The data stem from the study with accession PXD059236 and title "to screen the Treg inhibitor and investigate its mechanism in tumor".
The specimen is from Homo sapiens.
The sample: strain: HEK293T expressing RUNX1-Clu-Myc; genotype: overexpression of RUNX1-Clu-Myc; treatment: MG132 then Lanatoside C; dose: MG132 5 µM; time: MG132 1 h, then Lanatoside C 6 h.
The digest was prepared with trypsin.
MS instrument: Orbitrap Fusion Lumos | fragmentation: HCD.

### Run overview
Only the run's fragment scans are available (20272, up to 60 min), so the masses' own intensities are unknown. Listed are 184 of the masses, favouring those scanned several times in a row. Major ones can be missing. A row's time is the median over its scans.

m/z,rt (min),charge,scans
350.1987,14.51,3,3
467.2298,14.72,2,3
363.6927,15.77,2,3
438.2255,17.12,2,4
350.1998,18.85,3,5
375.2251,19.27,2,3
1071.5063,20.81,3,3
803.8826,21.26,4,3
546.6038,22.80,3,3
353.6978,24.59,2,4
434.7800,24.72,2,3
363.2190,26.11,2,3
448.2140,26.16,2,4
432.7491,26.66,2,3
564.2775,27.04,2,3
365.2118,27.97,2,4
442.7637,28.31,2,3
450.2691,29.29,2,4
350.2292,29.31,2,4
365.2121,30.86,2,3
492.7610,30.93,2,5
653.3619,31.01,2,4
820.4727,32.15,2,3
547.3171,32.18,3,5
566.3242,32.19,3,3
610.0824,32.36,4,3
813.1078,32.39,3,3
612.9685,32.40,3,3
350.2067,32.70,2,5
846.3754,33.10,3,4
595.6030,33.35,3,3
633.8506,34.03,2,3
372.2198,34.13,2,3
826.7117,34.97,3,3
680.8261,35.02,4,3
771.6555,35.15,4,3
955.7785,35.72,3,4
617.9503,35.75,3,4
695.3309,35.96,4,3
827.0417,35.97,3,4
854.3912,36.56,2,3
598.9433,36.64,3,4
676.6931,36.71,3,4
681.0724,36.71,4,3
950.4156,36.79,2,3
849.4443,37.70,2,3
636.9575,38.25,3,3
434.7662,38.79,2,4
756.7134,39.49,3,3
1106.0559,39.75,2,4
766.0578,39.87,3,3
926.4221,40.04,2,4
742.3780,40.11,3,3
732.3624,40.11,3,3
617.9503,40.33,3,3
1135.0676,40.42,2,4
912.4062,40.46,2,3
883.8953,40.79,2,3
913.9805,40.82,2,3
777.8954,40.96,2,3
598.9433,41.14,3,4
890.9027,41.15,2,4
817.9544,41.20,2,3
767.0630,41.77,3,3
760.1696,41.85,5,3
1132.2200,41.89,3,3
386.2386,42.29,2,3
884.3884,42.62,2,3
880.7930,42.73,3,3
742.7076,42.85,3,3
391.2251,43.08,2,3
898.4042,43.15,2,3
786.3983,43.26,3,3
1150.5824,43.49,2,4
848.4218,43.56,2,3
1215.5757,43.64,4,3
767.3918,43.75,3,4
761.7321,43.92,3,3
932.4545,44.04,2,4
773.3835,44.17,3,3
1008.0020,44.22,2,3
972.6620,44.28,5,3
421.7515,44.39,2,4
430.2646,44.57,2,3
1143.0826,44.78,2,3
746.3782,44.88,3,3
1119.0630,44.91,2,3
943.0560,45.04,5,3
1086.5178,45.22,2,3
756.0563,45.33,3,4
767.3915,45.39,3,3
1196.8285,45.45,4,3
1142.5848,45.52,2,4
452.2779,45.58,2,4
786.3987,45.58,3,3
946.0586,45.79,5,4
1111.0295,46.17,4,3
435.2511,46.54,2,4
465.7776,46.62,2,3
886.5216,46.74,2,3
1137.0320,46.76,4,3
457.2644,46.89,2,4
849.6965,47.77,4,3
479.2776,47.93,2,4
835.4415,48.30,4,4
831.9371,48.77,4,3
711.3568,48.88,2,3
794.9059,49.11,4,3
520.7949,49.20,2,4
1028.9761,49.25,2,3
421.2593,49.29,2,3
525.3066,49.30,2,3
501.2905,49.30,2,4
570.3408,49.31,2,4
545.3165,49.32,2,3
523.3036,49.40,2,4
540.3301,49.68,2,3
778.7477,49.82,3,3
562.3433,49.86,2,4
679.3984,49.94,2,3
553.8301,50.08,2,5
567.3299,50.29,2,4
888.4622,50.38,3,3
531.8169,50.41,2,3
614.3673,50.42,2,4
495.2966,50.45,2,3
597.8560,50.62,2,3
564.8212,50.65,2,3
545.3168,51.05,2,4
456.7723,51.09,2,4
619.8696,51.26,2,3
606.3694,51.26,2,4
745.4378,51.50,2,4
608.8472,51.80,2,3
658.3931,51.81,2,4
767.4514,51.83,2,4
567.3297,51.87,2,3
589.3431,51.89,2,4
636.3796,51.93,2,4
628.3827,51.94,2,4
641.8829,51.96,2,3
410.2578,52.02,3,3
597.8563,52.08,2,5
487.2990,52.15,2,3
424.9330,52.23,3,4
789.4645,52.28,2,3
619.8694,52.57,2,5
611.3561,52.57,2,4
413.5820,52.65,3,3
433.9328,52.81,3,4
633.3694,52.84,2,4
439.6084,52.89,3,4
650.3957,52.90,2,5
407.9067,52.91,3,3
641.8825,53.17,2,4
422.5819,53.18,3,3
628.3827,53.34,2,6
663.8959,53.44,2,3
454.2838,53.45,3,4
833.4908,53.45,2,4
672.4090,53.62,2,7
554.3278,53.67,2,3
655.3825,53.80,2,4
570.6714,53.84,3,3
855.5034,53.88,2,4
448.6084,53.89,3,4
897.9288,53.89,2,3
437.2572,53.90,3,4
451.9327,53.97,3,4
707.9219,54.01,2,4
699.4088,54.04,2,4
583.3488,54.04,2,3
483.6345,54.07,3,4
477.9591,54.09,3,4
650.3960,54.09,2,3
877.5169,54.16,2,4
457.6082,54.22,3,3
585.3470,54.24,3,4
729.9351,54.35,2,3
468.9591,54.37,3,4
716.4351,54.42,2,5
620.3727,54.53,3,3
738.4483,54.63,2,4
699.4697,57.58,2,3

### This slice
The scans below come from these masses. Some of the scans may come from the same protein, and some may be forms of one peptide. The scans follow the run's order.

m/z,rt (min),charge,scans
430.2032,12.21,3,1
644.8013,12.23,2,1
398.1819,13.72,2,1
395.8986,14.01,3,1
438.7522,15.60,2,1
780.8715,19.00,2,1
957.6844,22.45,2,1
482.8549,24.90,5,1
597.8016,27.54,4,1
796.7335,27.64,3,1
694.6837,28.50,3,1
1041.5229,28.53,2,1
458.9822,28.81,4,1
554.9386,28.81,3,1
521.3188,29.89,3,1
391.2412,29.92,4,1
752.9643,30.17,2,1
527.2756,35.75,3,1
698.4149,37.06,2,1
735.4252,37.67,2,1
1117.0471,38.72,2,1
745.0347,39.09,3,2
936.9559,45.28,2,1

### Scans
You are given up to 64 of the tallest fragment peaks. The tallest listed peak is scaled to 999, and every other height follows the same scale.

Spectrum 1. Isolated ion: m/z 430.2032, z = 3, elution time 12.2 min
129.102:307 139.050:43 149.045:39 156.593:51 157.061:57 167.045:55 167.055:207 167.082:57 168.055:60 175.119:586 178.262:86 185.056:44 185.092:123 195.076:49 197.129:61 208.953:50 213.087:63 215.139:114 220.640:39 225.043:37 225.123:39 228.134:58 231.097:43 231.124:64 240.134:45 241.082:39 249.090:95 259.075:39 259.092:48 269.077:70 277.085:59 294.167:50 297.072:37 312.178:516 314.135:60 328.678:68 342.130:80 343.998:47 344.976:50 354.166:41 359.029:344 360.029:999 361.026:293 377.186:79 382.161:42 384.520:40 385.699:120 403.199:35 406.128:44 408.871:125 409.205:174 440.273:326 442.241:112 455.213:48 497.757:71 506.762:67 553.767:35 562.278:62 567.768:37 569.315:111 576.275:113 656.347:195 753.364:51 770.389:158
Best candidate: M[+15.9949]EELNSEKHR, probability 99%
Protein: Glycogen debranching enzyme (AGL, P35573)
Ion assignments:
* 156.593 = y2^2+
* 175.119 = y1
* 213.087 = b2-CH4SO
* 220.640 = y3^2+
* 249.090 = a2
* 259.075 = b2-H2O
* 277.085 = b2
* 294.167 = y2-H2O
* 312.178 = y2
* 328.678 = y5^2+
* 342.130 = b3-CH4SO
* 377.186 = y6-NH3^2+
* 385.699 = y6^2+
* 406.128 = b3
* 408.871 = prec-CH4SO^3+
* 409.205 = prec-CH4SO^3+ iso1
* 440.273 = y3
* 442.241 = y7^2+
* 455.213 = b4-CH4SO
* 497.757 = y8-H2O^2+
* 506.762 = y8^2+
* 562.278 = y9-H2O^2+
* 569.315 = y4
* 656.347 = y5
* 753.364 = y6-NH3
* 770.389 = y6

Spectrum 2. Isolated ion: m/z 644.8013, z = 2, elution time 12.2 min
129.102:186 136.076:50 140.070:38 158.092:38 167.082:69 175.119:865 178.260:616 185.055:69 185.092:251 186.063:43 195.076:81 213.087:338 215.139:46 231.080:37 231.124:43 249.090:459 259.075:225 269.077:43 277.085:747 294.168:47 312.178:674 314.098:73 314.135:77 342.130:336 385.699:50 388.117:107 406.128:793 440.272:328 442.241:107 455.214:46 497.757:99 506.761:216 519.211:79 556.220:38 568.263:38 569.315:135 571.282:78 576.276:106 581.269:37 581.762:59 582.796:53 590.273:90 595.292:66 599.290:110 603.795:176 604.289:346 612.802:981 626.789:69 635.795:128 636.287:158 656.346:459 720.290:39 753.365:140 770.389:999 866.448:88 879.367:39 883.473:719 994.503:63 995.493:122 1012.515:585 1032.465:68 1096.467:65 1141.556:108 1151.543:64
Same neutral mass as scan 1, at another charge and at about the same time. Shared peaks include scan 1's y2, y3, y4, y5, y6, y6^2+, y7^2+ and y8^2+.
Best candidate: M[+15.9949]EELNSEKHR, probability 99%
Protein: Glycogen debranching enzyme (AGL, P35573)
Ion assignments:
* 158.092 = y1-NH3
* 175.119 = y1
* 213.087 = b2-CH4SO
* 249.090 = a2
* 259.075 = b2-H2O
* 277.085 = b2
* 294.168 = y2-H2O
* 312.178 = y2
* 342.130 = b3-CH4SO
* 385.699 = y6^2+
* 388.117 = b3-H2O
* 406.128 = b3
* 440.272 = y3
* 442.241 = y7^2+
* 455.214 = b4-CH4SO
* 497.757 = y8-H2O^2+
* 506.761 = y8^2+
* 519.211 = b4
* 569.315 = y4
* 571.282 = y9^2+
* 612.802 = prec-CH4SO^2+
* 635.795 = prec-H2O^2+
* 636.287 = prec-NH3^2+
* 656.346 = y5
* 720.290 = b6
* 753.365 = y6-NH3
* 770.389 = y6
* 866.448 = y7-NH3
* 883.473 = y7
* 994.503 = y8-H2O
* 995.493 = y8-NH3
* 1012.515 = y8
* 1096.467 = b9-H2O
* 1141.556 = y9

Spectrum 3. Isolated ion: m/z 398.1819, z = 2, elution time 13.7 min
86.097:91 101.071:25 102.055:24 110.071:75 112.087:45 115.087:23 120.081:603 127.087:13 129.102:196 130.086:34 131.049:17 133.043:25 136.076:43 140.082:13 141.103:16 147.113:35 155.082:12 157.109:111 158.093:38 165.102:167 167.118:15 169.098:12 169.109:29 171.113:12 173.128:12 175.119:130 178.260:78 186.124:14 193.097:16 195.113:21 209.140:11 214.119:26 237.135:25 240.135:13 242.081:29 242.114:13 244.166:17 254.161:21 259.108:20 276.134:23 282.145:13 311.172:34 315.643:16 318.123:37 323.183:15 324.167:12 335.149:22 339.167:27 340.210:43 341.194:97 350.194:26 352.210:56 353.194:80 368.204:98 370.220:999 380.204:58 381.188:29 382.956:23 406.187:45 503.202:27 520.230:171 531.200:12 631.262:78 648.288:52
Best candidate: no peptide assigned

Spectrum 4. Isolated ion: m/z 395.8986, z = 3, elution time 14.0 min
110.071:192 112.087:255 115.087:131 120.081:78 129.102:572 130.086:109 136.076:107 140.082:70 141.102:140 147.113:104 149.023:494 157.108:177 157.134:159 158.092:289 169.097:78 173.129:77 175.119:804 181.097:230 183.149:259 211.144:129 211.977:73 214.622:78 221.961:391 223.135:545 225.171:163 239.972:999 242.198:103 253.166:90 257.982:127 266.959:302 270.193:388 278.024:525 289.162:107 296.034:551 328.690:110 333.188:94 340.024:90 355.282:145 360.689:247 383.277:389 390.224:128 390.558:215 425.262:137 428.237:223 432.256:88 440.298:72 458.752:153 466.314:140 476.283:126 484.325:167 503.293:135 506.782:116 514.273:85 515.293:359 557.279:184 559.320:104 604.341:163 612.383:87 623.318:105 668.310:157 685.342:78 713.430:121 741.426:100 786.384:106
Best candidate: RLLTQENRR, probability 99%
Protein: Glycogen debranching enzyme (AGL, P35573)
Ion assignments:
* 112.087 = immonium R-NH3
* 157.108 = y1-H2O
* 158.092 = y1-NH3
* 175.119 = y1
* 214.622 = y3-NH3^2+
* 223.135 = y3^2+
* 242.198 = a2
* 253.166 = b2-NH3
* 270.193 = b2
* 355.282 = a3
* 383.277 = b3
* 390.224 = prec-NH3^3+
* 428.237 = b7^2+
* 458.752 = y7^2+
* 466.314 = b4-H2O
* 484.325 = b4
* 506.782 = y8-NH3^2+
* 515.293 = y8^2+
* 557.279 = y4-NH3
* 612.383 = b5
* 685.342 = y5-NH3
* 713.430 = a6
* 741.426 = b6
* 786.384 = y6-NH3

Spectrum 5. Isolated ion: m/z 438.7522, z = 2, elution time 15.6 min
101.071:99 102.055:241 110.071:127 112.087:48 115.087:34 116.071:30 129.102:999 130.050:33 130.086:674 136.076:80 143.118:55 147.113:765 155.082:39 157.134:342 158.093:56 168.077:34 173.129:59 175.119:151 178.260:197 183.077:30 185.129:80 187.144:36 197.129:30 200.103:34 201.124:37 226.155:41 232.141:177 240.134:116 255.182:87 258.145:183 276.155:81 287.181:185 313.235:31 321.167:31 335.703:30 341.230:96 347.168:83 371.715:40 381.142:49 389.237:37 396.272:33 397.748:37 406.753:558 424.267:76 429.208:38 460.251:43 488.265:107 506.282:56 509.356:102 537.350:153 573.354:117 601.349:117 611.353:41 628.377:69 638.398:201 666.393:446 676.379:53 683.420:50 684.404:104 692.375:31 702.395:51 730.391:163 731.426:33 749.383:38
Best candidate: ALRM[+15.9949]LEK, probability 99%
Protein: Protein FAM184B (FAM184B, Q9ULE4)
Ion assignments:
* 102.055 = immonium E
* 112.087 = immonium R-NH3
* 129.102 = y1-H2O
* 130.086 = y1-NH3
* 147.113 = y1
* 157.134 = a2
* 185.129 = b2
* 258.145 = y2-H2O
* 276.155 = y2
* 313.235 = a3
* 341.230 = b3
* 389.237 = y3
* 406.753 = prec-CH4SO^2+
* 424.267 = b4-CH4SO
* 488.265 = b4
* 537.350 = b5-CH4SO
* 573.354 = a5
* 601.349 = b5
* 628.377 = y5-CH4SO
* 666.393 = b6-CH4SO
* 692.375 = y5
* 702.395 = a6
* 730.391 = b6

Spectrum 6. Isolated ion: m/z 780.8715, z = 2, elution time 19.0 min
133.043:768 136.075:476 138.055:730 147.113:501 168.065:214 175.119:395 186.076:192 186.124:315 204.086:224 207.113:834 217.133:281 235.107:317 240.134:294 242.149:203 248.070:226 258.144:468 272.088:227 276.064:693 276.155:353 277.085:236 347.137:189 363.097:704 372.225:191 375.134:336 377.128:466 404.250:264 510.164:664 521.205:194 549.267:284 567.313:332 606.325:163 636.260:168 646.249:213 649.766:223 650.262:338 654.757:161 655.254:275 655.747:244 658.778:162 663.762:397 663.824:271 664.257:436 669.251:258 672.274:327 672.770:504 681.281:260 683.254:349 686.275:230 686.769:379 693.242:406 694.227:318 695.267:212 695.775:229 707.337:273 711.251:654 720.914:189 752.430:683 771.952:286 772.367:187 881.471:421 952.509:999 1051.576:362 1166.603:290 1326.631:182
Best candidate: FSC[+57.0215]DVAEGKYKEK, probability 99%
Protein: Glycogen debranching enzyme (AGL, P35573)
Ion assignments:
* 133.043 = immonium C(cam)
* 136.075 = immonium Y
* 147.113 = y1
* 207.113 = a2
* 235.107 = b2
* 258.144 = y2-H2O
* 276.155 = y2
* 363.097 = internal-SC[+57.0215]D
* 375.134 = internal-C[+57.0215]DV
* 377.128 = b3-H2O
* 404.250 = y3
* 510.164 = b4
* 567.313 = y4
* 663.824 = y11^2+
* 707.337 = y12^2+
* 752.430 = y6
* 881.471 = y7
* 952.509 = y8
* 1051.576 = y9
* 1166.603 = y10
* 1326.631 = y11

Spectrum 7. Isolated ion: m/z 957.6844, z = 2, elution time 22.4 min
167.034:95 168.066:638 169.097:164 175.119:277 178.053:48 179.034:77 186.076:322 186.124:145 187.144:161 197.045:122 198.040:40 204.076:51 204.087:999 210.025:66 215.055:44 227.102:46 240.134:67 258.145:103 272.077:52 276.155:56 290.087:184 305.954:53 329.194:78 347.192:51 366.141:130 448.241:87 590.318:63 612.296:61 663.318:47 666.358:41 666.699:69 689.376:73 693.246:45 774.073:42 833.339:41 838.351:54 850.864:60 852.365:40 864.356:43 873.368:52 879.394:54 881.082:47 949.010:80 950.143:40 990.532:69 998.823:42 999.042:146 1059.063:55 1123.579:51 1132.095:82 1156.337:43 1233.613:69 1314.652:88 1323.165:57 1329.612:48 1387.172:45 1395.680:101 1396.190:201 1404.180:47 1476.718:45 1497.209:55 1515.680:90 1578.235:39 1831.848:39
Best candidate: unknown

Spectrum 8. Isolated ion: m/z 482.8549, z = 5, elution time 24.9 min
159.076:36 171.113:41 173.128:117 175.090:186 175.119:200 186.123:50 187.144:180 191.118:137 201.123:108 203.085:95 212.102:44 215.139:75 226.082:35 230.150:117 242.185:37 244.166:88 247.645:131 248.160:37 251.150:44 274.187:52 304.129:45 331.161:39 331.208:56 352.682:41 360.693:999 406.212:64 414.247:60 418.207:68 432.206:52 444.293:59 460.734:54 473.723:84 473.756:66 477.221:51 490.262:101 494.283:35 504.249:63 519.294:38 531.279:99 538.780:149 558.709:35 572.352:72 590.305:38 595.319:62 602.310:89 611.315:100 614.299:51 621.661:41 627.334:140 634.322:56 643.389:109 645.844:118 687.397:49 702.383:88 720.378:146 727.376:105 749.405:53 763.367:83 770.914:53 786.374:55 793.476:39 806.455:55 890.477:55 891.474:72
Best candidate: VTKSDPNQHLTIIQDPEYRR, probability 99%
Protein: Glycogen debranching enzyme (AGL, P35573)
Ion assignments:
* 173.128 = a2
* 175.119 = y1
* 187.144 = internal-LT-CO
* 201.123 = b2
* 212.102 = internal-PN
* 215.139 = internal-LT
* 230.150 = internal-TK
* 247.645 = y3^2+
* 251.150 = internal-HL
* 331.161 = internal-KSD
* 360.693 = y5^2+
* 418.207 = y6^2+
* 432.206 = internal-TKSD
* 473.723 = y7-NH3^2+
* 477.221 = internal-PNQH
* 494.283 = y3
* 504.249 = b9^2+
* 531.279 = b5
* 538.780 = y8^2+
* 590.305 = internal-PNQHL
* 595.319 = y9^2+
* 602.310 = b11-H2O^2+
* 611.315 = b11^2+
* 627.334 = y15^3+
* 645.844 = y10^2+
* 702.383 = y11^2+
* 720.378 = y5
* 770.914 = y12^2+

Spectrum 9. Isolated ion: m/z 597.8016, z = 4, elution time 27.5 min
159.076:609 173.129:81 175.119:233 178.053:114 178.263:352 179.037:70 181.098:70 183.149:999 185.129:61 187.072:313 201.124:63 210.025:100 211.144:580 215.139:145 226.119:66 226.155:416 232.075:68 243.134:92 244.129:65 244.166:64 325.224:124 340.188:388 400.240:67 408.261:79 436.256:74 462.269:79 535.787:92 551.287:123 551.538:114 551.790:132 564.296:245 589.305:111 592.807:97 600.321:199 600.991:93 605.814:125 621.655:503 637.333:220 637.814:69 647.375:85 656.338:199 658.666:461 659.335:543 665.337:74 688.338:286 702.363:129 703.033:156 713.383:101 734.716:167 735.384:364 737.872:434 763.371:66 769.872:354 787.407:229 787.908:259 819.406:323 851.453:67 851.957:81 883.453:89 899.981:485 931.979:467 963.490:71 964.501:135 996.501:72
Best candidate: GQ[+0.9840]PLEPKVYTM[+15.9949]GPPREELSSR, probability 98%
Ion assignments:
* 159.076 = a2
* 175.119 = y1
* 187.072 = b2
* 325.224 = internal-PKV
* 340.188 = internal-Q[+0.9840]PL
* 462.269 = y4
* 535.787 = y9^2+
* 551.287 = y19^4+
* 551.538 = y19^4+ iso1
* 551.790 = y19^4+ iso2
* 564.296 = y10^2+
* 589.305 = y15^3+
* 605.814 = y11-CH4SO^2+
* 621.655 = y16^3+
* 637.814 = y11^2+
* 656.338 = y12-CH4SO^2+
* 688.338 = y12^2+
* 702.363 = y18^3+
* 734.716 = y19^3+
* 737.872 = y13-CH4SO^2+
* 769.872 = y13^2+
* 787.407 = y14-CH4SO^2+
* 787.908 = y14-CH4SO^2+ iso1
* 819.406 = y14^2+
* 851.453 = y15-CH4SO^2+
* 851.957 = y15-CH4SO^2+ iso1
* 883.453 = y15^2+
* 899.981 = y16-CH4SO^2+
* 931.979 = y16^2+
* 964.501 = y17-CH4SO^2+
* 996.501 = y17^2+

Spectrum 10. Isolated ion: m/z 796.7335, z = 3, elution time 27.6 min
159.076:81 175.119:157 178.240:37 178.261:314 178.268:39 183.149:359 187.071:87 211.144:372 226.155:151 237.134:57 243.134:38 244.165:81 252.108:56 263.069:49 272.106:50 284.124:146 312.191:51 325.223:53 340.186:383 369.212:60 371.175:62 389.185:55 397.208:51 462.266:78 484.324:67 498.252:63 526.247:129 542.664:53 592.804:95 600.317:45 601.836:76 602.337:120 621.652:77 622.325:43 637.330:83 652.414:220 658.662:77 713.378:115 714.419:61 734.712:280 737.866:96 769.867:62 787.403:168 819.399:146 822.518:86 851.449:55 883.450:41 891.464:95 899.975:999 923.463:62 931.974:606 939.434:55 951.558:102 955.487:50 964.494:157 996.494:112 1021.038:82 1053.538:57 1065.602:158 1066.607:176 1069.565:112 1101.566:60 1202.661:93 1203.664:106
Same neutral mass as scan 9, at another charge and at about the same time. Shared peaks include scan 9's y1, y4, y13^2+, y14^2+, y15^2+, y16^2+, y17^2+ and y19^3+.
Best candidate: GQ[+0.9840]PLEPKVYTM[+15.9949]GPPREELSSR, probability 90%
Ion assignments:
* 159.076 = a2
* 175.119 = y1
* 187.071 = b2
* 284.124 = b3
* 325.223 = internal-PKV
* 340.186 = internal-Q[+0.9840]PL
* 369.212 = a4
* 397.208 = b4
* 462.266 = y4
* 498.252 = a5
* 526.247 = b5
* 734.712 = y19^3+
* 737.866 = y13-CH4SO^2+
* 769.867 = y13^2+
* 787.403 = y14-CH4SO^2+
* 819.399 = y14^2+
* 851.449 = y15-CH4SO^2+
* 883.450 = y15^2+
* 899.975 = y16-CH4SO^2+
* 923.463 = y16-NH3^2+
* 931.974 = y16^2+
* 955.487 = y8-H2O
* 964.494 = y17-CH4SO^2+
* 996.494 = y17^2+
* 1053.538 = y9-NH3
* 1069.565 = y19-CH4SO^2+
* 1101.566 = y19^2+

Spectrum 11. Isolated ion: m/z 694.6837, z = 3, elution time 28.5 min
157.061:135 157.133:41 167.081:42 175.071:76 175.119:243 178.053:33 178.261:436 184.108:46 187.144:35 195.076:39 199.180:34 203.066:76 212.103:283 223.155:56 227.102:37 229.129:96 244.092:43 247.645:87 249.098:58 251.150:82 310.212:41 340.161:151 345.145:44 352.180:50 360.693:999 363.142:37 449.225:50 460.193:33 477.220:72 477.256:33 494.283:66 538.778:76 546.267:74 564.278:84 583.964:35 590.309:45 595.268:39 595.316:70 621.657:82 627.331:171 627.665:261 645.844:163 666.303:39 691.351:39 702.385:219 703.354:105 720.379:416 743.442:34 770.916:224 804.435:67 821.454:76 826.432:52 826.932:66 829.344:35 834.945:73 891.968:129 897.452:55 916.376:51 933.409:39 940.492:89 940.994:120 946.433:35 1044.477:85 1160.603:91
Compared with scan 8, the neutral mass is about 328.21 Da lighter. Recurring here: scan 8's y5, y5^2+, y8^2+, y9^2+, y10^2+, y11^2+, y12^2+ and y15^3+. Shifted by that mass: scan 8's b5 to 203.066 (b2 here).
Best candidate: SDPNQHLTIIQDPEYRR, probability 99%
Protein: Glycogen debranching enzyme (AGL, P35573)
Ion assignments:
* 175.071 = a2
* 175.119 = y1
* 184.108 = internal-PN-CO
* 203.066 = b2
* 212.103 = internal-PN
* 223.155 = internal-HL-CO
* 227.102 = internal-PE
* 244.092 = internal-QD
* 247.645 = y3^2+
* 251.150 = internal-HL
* 340.161 = internal-PNQ
* 352.180 = y5-NH3^2+
* 360.693 = y5^2+
* 477.220 = internal-PNQH
* 477.256 = y3-NH3
* 494.283 = y3
* 538.778 = y8^2+
* 546.267 = internal-PEYR
* 595.316 = y9^2+
* 627.331 = y15^3+
* 627.665 = y15^3+ iso1
* 645.844 = y10^2+
* 691.351 = internal-PNQHLT
* 702.385 = y11^2+
* 703.354 = y5-NH3
* 720.379 = y5
* 770.916 = y12^2+
* 826.432 = y13-NH3^2+
* 826.932 = y13-NH3^2+ iso1
* 834.945 = y13^2+
* 891.968 = y14^2+
* 940.492 = y15^2+
* 940.994 = y15^2+ iso1
* 946.433 = y7-NH3

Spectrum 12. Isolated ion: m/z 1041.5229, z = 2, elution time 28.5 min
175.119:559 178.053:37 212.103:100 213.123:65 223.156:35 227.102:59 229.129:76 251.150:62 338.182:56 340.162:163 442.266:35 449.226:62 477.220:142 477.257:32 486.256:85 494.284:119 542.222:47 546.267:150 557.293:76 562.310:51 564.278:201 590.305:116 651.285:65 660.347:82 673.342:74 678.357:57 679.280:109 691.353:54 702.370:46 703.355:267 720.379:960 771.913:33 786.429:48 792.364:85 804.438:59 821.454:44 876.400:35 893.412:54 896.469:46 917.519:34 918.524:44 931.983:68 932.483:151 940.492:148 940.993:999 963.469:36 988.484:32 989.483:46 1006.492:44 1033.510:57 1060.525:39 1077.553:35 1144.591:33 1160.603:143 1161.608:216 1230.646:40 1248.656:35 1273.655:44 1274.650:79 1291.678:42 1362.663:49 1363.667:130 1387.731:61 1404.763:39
The same neutral mass as scan 11, in a different charge state and at about the same time. Recurring here: that scan's y1, y3, y5 and y15^2+.
Best candidate: SDPNQHLTIIQDPEYRR, probability 99%
Protein: Glycogen debranching enzyme (AGL, P35573)
Ion assignments:
* 175.119 = y1
* 340.162 = internal-PNQ
* 477.220 = internal-PNQH
* 477.257 = y3-NH3
* 494.284 = y3
* 542.222 = b5
* 546.267 = internal-PEYR
* 590.305 = internal-PNQHL
* 651.285 = a6
* 679.280 = b6
* 691.353 = internal-PNQHLT
* 702.370 = y5-H2O
* 703.355 = y5-NH3
* 720.379 = y5
* 792.364 = b7
* 893.412 = b8
* 931.983 = y15-NH3^2+
* 932.483 = y15-NH3^2+ iso1
* 940.492 = y15^2+
* 963.469 = y7
* 988.484 = b9-H2O
* 1006.492 = b9
* 1273.655 = y10-NH3
* 1362.663 = b12

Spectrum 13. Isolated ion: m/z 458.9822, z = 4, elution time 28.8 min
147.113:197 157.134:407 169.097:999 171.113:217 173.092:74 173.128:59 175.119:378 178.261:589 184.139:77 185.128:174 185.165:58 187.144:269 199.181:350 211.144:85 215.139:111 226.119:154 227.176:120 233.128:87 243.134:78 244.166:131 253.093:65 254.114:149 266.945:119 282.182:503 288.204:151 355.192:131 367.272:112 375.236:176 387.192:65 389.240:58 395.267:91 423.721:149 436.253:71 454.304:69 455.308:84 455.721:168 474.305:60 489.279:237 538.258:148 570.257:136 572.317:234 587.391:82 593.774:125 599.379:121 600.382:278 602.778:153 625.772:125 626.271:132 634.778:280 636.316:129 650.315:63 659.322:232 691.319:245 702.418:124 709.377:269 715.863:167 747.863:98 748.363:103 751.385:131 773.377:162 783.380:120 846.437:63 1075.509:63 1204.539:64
Best candidate: GIPALIENDHHM[+15.9949]NSIR, probability 99%
Protein: Glycogen debranching enzyme (AGL, P35573)
Ion assignments:
* 171.113 = b2
* 175.119 = y1
* 282.182 = internal-IPA
* 288.204 = y2
* 355.192 = y6-CH4SO^2+
* 375.236 = y3
* 387.192 = y6^2+
* 395.267 = internal-IPAL
* 423.721 = y7-CH4SO^2+
* 455.721 = y7^2+
* 489.279 = y4
* 538.258 = y9-CH4SO^2+
* 570.257 = y9^2+
* 572.317 = y5-CH4SO
* 602.778 = y10-CH4SO^2+
* 625.772 = y10-H2O^2+
* 626.271 = y10-H2O^2+ iso1
* 634.778 = y10^2+
* 636.316 = y5
* 659.322 = y11-CH4SO^2+
* 691.319 = y11^2+
* 709.377 = y6-CH4SO
* 715.863 = y12-CH4SO^2+
* 747.863 = y12^2+
* 748.363 = y12^2+ iso1
* 751.385 = y13-CH4SO^2+
* 773.377 = y6
* 783.380 = y13^2+
* 846.437 = y7-CH4SO
* 1075.509 = y9-CH4SO

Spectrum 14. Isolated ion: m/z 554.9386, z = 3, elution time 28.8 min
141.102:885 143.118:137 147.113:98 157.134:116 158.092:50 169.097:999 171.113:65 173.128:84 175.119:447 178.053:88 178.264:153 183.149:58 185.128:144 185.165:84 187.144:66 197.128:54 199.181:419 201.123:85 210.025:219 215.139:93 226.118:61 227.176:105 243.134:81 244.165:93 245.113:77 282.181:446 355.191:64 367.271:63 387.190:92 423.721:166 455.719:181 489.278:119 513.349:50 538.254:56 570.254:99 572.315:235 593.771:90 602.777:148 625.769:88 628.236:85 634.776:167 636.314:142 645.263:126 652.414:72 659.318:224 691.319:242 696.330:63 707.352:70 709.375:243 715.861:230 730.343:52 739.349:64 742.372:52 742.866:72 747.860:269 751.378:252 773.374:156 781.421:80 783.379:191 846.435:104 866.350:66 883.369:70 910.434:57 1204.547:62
Compared with scan 13, the neutral mass is about 170.11 Da lighter. The peaks in common include that scan's y6, y6^2+, y7^2+, y9^2+, y10^2+, y11^2+, y12^2+ and y13^2+.
Best candidate: PALIENDHHM[+15.9949]NSIR, probability 99%
Protein: Glycogen debranching enzyme (AGL, P35573)
Ion assignments:
* 141.102 = a2
* 157.134 = internal-AL-CO
* 158.092 = y1-NH3
* 169.097 = b2
* 173.128 = internal-SI-CO
* 175.119 = y1
* 185.128 = internal-AL
* 199.181 = internal-LI-CO
* 201.123 = internal-SI
* 215.139 = internal-IE-CO
* 227.176 = internal-LI
* 243.134 = internal-IE
* 282.181 = b3
* 355.191 = y6-CH4SO^2+
* 387.190 = y6^2+
* 423.721 = y7-CH4SO^2+
* 455.719 = y7^2+
* 489.278 = y4
* 538.254 = y9-CH4SO^2+
* 570.254 = y9^2+
* 572.315 = y5-CH4SO
* 602.777 = y10-CH4SO^2+
* 625.769 = y10-H2O^2+
* 634.776 = y10^2+
* 636.314 = y5
* 659.318 = y11-CH4SO^2+
* 691.319 = y11^2+
* 709.375 = y6-CH4SO
* 715.861 = y12-CH4SO^2+
* 739.349 = y12-NH3^2+
* 747.860 = y12^2+
* 751.378 = y13-CH4SO^2+
* 773.374 = y6
* 783.379 = y13^2+
* 846.435 = y7-CH4SO
* 910.434 = y7
* 1204.547 = y10-CH4SO

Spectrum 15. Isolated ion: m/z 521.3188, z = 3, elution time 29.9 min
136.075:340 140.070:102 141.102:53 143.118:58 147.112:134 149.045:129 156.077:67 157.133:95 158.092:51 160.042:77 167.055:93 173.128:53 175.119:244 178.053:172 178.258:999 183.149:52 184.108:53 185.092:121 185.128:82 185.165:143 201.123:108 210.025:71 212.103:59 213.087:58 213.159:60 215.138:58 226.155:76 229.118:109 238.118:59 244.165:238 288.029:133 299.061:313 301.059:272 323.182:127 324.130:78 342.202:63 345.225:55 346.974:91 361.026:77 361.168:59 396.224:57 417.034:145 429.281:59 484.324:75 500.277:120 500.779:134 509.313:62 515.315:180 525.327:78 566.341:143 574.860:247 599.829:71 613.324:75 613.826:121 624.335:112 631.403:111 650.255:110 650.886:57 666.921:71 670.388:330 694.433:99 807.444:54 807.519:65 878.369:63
Best candidate: QTALVELLKHK[+57.0215]PK, probability 70%
Protein: Albumin (ALB, P02769, Bos taurus), a common contaminant, if the peptide is right
Ion assignments:
* 147.112 = y1
* 212.103 = b2-H2O
* 213.087 = b2-NH3
* 226.155 = y2-H2O
* 244.165 = y2
* 342.202 = internal-LVE
* 396.224 = b4-H2O
* 429.281 = y3
* 515.315 = prec-H2O^3+
* 525.327 = y8^2+
* 566.341 = y4
* 574.860 = y9^2+
* 624.335 = b6-H2O
* 631.403 = y10^2+
* 650.886 = b11-H2O^2+
* 666.921 = y11^2+
* 694.433 = y5
* 807.519 = y6

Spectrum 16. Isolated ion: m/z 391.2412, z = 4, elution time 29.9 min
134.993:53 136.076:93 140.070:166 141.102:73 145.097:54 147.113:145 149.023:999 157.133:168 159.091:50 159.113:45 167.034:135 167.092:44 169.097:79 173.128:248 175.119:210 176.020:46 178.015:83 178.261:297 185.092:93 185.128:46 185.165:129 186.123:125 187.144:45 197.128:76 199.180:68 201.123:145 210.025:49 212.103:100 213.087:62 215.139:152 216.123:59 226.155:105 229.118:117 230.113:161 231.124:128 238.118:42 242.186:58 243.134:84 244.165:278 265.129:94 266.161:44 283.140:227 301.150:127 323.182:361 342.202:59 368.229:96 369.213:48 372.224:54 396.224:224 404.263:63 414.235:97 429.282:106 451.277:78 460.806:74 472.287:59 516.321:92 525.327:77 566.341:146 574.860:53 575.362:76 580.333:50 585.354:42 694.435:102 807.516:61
Best candidate: QTALVELLKHK[+57.0215]PK, probability 85%
Protein: Albumin (ALB, P02769, Bos taurus), a common contaminant
Ion assignments:
* 147.113 = y1
* 212.103 = b2-H2O
* 213.087 = b2-NH3
* 226.155 = y2-H2O
* 230.113 = b2
* 244.165 = y2
* 283.140 = b3-H2O
* 301.150 = b3
* 342.202 = internal-LVE
* 396.224 = b4-H2O
* 404.263 = y6^2+
* 414.235 = b4
* 429.282 = y3
* 451.277 = internal-KHK[+57.0215]
* 460.806 = y7^2+
* 516.321 = y8-H2O^2+
* 525.327 = y8^2+
* 566.341 = y4
* 574.860 = y9^2+
* 694.435 = y5
* 807.516 = y6

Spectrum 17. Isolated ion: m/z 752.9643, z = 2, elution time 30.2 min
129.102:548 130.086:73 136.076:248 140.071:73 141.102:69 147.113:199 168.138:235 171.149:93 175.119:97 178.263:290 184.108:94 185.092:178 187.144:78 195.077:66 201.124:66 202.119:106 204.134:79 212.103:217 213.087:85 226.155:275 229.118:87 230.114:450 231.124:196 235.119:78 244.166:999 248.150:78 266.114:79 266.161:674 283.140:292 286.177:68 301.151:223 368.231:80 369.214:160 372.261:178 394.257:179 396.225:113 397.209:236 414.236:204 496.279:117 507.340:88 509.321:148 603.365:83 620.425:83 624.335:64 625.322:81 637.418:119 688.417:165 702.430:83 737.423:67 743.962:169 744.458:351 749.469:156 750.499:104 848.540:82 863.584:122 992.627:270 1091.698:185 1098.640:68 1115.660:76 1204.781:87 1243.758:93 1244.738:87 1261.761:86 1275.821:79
Relative to scan 16, the neutral mass is about 57.02 Da lighter. Recurring here: that scan's b2, b3, b4, y1 and y2. Shifted by that mass: that scan's y3 to 372.261, y4 to 509.321, y5 to 637.418, y6 to 750.499.
Best candidate: QTALVELLKHKPK, probability 99%
Protein: Albumin (ALB, P02769, Bos taurus), a common contaminant
Ion assignments:
* 129.102 = y1-H2O
* 130.086 = y1-NH3
* 147.113 = y1
* 201.124 = internal-VE-CO
* 202.119 = a2
* 212.103 = b2-H2O
* 213.087 = b2-NH3
* 226.155 = y2-H2O
* 229.118 = internal-VE
* 230.114 = b2
* 244.166 = y2
* 266.161 = internal-KH
* 283.140 = b3-H2O
* 286.177 = internal-TAL
* 301.151 = b3
* 372.261 = y3
* 394.257 = internal-KHK
* 396.225 = b4-H2O
* 397.209 = b4-NH3
* 414.236 = b4
* 496.279 = b5-NH3
* 507.340 = internal-LKHK
* 509.321 = y4
* 624.335 = b6-H2O
* 625.322 = b6-NH3
* 637.418 = y5
* 737.423 = b7-H2O
* 743.962 = prec-H2O^2+
* 744.458 = prec-NH3^2+
* 750.499 = y6
* 863.584 = y7
* 992.627 = y8
* 1091.698 = y9
* 1115.660 = b10-H2O
* 1204.781 = y10
* 1243.758 = b11-H2O
* 1244.738 = b11-NH3
* 1261.761 = b11
* 1275.821 = y11

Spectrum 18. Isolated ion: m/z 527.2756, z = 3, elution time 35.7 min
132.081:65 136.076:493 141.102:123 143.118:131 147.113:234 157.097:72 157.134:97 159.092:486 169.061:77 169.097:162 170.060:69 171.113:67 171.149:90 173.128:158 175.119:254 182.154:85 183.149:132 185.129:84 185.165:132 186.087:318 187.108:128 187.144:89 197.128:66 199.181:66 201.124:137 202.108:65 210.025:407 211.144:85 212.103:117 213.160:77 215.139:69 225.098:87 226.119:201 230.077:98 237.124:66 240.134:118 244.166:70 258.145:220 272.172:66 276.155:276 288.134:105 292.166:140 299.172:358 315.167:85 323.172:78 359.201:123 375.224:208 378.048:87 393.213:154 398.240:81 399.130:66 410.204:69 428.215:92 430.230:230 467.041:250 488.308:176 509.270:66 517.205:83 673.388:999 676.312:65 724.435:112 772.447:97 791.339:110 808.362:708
Best candidate: KYTWNDVGQLVEK, probability 99%
Protein: Glycogen debranching enzyme (AGL, P35573)
Ion assignments:
* 136.076 = immonium Y
* 147.113 = y1
* 157.097 = internal-VG
* 159.092 = immonium W
* 185.165 = internal-LV-CO
* 186.087 = internal-GQ
* 213.160 = internal-LV
* 230.077 = internal-ND
* 258.145 = y2-H2O
* 276.155 = y2
* 288.134 = internal-TW
* 292.166 = b2
* 299.172 = internal-GQL
* 375.224 = y3
* 393.213 = b3
* 398.240 = internal-VGQL
* 488.308 = y4
* 517.205 = internal-TWND
* 673.388 = y6
* 676.312 = b5-NH3
* 791.339 = b6-NH3
* 808.362 = b6

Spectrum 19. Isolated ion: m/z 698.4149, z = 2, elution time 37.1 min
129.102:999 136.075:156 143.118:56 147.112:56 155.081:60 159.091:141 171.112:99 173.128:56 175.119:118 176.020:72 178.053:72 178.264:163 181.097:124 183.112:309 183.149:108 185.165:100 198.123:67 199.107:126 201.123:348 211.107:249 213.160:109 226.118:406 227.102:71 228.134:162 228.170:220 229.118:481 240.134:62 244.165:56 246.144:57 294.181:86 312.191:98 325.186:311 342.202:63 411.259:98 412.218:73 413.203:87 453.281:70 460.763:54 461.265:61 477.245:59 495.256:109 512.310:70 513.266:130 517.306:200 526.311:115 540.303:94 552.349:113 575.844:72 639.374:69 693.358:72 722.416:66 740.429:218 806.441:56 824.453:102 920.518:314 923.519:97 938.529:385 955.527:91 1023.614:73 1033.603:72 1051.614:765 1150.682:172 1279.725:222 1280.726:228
Best candidate: none found

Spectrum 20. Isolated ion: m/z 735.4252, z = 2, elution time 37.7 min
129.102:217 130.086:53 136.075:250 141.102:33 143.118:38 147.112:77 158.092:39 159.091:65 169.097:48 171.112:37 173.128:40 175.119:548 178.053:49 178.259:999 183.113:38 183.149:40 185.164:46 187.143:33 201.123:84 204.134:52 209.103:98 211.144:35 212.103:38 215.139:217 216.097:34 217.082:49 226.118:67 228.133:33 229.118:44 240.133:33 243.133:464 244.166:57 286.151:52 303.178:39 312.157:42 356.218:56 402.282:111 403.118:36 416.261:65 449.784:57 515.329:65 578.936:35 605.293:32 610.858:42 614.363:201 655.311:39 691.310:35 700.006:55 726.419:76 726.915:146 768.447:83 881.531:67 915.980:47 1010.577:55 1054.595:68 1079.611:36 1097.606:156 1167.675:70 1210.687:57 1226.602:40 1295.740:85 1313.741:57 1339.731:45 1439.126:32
Best candidate: IEISELNRVIQR, probability 98%
Protein: Keratin, type II cytoskeletal 1 (KRT1, P04264) (or a close relative), a common contaminant
Ion assignments:
* 158.092 = y1-NH3
* 173.128 = internal-IS-CO
* 175.119 = y1
* 183.113 = internal-IS-H2O
* 201.123 = internal-IS
* 215.139 = a2
* 217.082 = internal-SE
* 228.133 = internal-LN
* 243.133 = b2
* 286.151 = y2-NH3
* 303.178 = y2
* 356.218 = b3
* 416.261 = y3
* 449.784 = y7^2+
* 515.329 = y4
* 614.363 = y10^2+
* 726.419 = prec-H2O^2+
* 726.915 = prec-NH3^2+
* 768.447 = y6-NH3
* 881.531 = y7-NH3
* 1010.577 = y8-NH3
* 1054.595 = b9
* 1097.606 = y9-NH3
* 1167.675 = b10
* 1210.687 = y10-NH3
* 1295.740 = b11
* 1339.731 = y11-NH3

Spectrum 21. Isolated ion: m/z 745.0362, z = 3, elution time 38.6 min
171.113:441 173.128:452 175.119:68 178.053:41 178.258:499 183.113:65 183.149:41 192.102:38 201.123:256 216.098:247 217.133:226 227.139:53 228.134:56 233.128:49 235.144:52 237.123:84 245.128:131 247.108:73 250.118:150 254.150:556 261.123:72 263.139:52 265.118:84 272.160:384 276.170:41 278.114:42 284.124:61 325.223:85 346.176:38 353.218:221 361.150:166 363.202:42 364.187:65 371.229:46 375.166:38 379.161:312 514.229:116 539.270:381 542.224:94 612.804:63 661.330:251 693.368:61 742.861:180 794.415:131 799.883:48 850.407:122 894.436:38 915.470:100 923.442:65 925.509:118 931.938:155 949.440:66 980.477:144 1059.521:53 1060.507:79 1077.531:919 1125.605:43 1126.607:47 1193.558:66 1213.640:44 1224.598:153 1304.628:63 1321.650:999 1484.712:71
Best candidate: AVTVYTNYPFPGETFNREK, probability 99%
Protein: Glycogen debranching enzyme (AGL, P35573)
Ion assignments:
* 171.113 = b2
* 173.128 = internal-VT-CO
* 183.113 = internal-VT-H2O
* 201.123 = internal-VT
* 216.098 = internal-TN
* 217.133 = internal-PF-CO
* 233.128 = internal-YP-CO
* 235.144 = internal-VY-CO
* 237.123 = internal-YT-CO
* 245.128 = internal-PF
* 247.108 = internal-YT-H2O
* 250.118 = internal-NY-CO
* 254.150 = b3-H2O
* 261.123 = internal-YP
* 263.139 = internal-VY
* 265.118 = internal-YT
* 272.160 = b3
* 278.114 = internal-NY
* 284.124 = internal-PGE
* 346.176 = internal-TVY-H2O
* 353.218 = b4-H2O
* 361.150 = internal-YTN-H2O
* 364.187 = internal-TVY
* 371.229 = b4
* 375.166 = internal-NYP
* 379.161 = internal-YTN
* 539.270 = y9^2+
* 542.224 = internal-YTNY
* 612.804 = y10^2+
* 661.330 = y11^2+
* 693.368 = y5
* 742.861 = y12^2+
* 794.415 = y6
* 799.883 = y13^2+
* 850.407 = y14^2+
* 894.436 = b8-H2O
* 931.938 = y15^2+
* 980.477 = y8
* 1059.521 = y9-H2O
* 1060.507 = y9-NH3
* 1077.531 = y9
* 1224.598 = y10
* 1304.628 = y11-NH3
* 1321.650 = y11
* 1484.712 = y12

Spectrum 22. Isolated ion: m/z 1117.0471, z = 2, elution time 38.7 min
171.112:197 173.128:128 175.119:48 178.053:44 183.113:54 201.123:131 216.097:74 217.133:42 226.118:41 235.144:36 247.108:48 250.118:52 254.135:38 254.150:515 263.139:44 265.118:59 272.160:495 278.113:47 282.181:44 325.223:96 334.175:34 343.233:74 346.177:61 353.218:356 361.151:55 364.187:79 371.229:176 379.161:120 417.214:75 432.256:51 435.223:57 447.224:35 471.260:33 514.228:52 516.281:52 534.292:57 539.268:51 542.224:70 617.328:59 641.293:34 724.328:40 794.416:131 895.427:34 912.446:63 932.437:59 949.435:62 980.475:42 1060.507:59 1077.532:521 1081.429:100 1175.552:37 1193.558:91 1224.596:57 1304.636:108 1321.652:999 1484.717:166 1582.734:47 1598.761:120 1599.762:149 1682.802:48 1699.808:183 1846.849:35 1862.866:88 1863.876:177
The same neutral mass as scan 21, in a different charge state and at about the same time. The peaks in common include that scan's b4, y6, y8, y9, y9^2+, y10, y11 and y12.
Best candidate: AVTVYTNYPFPGETFNREK, probability 99%
Protein: Glycogen debranching enzyme (AGL, P35573)
Ion assignments:
* 171.112 = b2
* 173.128 = internal-VT-CO
* 183.113 = internal-VT-H2O
* 201.123 = internal-VT
* 216.097 = internal-TN
* 235.144 = internal-VY-CO
* 247.108 = internal-YT-H2O
* 250.118 = internal-NY-CO
* 254.150 = b3-H2O
* 263.139 = internal-VY
* 265.118 = internal-YT
* 272.160 = b3
* 278.113 = internal-NY
* 343.233 = a4
* 346.177 = internal-TVY-H2O
* 353.218 = b4-H2O
* 361.151 = internal-YTN-H2O
* 364.187 = internal-TVY
* 371.229 = b4
* 379.161 = internal-YTN
* 432.256 = y3
* 516.281 = b5-H2O
* 534.292 = b5
* 539.268 = y9^2+
* 542.224 = internal-YTNY
* 617.328 = b6-H2O
* 794.416 = y6
* 895.427 = b8-NH3
* 912.446 = b8
* 980.475 = y8
* 1060.507 = y9-NH3
* 1077.532 = y9
* 1224.596 = y10
* 1304.636 = y11-NH3
* 1321.652 = y11
* 1484.717 = y12
* 1598.761 = y13
* 1599.762 = y13 iso1
* 1699.808 = y14
* 1862.866 = y15
* 1863.876 = y15 iso1

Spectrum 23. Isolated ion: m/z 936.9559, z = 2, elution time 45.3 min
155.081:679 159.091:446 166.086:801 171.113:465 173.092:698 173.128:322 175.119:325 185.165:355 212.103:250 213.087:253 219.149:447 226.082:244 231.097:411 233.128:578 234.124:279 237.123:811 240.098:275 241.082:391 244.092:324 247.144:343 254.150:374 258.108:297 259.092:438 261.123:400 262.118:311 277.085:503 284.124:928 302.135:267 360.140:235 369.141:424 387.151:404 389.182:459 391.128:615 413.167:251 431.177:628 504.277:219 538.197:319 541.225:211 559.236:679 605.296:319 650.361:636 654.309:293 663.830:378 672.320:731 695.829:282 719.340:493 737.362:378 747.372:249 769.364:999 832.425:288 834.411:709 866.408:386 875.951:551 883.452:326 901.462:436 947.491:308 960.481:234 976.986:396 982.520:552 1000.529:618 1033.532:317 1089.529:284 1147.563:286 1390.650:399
Best candidate: ATEEQLKTVM[+15.9949]ENFVAF, probability 99%
Protein: Albumin (ALB, P02769, Bos taurus), a common contaminant
Ion assignments:
* 155.081 = b2-H2O
* 166.086 = y1
* 173.092 = b2
* 237.123 = y2
* 284.124 = b3-H2O
* 302.135 = b3
* 360.140 = internal-TEE
* 369.141 = internal-EEQ-H2O
* 387.151 = internal-EEQ
* 391.128 = internal-M[+15.9949]EN
* 413.167 = b4-H2O
* 431.177 = b4
* 538.197 = internal-M[+15.9949]ENF
* 541.225 = b5-H2O
* 559.236 = b5
* 654.309 = b6-H2O
* 672.320 = b6
* 695.829 = b12^2+
* 769.364 = b13^2+
* 883.452 = b8-H2O
* 901.462 = b8
* 982.520 = b9-H2O
* 1000.529 = b9
* 1147.563 = b10
* 1390.650 = b12

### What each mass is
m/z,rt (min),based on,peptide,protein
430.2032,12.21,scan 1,M[+15.9949]EELNSEKHR,AGL
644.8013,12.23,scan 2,M[+15.9949]EELNSEKHR,AGL
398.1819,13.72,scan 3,no label,-
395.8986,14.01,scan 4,RLLTQENRR,AGL
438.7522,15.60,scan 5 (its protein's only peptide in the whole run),ALRM[+15.9949]LEK,FAM184B (rests on one peptide)
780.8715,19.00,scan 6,FSC[+57.0215]DVAEGKYKEK,AGL
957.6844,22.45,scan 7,no label,-
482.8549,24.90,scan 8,VTKSDPNQHLTIIQDPEYRR,AGL
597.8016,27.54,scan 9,GQ[+0.9840]PLEPKVYTM[+15.9949]GPPREELSSR,-
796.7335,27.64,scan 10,GQ[+0.9840]PLEPKVYTM[+15.9949]GPPREELSSR,-
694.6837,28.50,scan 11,SDPNQHLTIIQDPEYRR,AGL
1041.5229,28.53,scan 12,SDPNQHLTIIQDPEYRR,AGL
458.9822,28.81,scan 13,GIPALIENDHHM[+15.9949]NSIR,AGL
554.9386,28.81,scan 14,PALIENDHHM[+15.9949]NSIR,AGL
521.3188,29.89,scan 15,QTALVELLKHK[+57.0215]PK (uncertain),"ALB of Bos taurus, a contaminant, if the peptide is right"
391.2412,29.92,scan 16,QTALVELLKHK[+57.0215]PK,"ALB of Bos taurus, a contaminant"
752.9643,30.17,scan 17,QTALVELLKHKPK,"ALB of Bos taurus, a contaminant"
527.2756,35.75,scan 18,KYTWNDVGQLVEK,AGL
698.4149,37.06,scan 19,no label,-
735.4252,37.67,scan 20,IEISELNRVIQR,"KRT1 (or a close relative), a contaminant"
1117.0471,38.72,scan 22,AVTVYTNYPFPGETFNREK,AGL
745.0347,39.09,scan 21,AVTVYTNYPFPGETFNREK,AGL
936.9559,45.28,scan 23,ATEEQLKTVM[+15.9949]ENFVAF,"ALB of Bos taurus, a contaminant"

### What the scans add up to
- Scans 1, 2, 4, 6, 8, 11, 12, 13, 14, 18, 21 and 22: 9 peptides of Glycogen debranching enzyme (AGL, P35573). These scans cover residues 43-61, 191-203, 257-285, 315-343 and 378-387 of its 1532 residues.
- Scans 16, 17 and 23: 2 peptides of Albumin (ALB, P02769, Bos taurus), a common contaminant. These scans cover residues 549-577 of its 607 residues. Scan 15 may belong here too.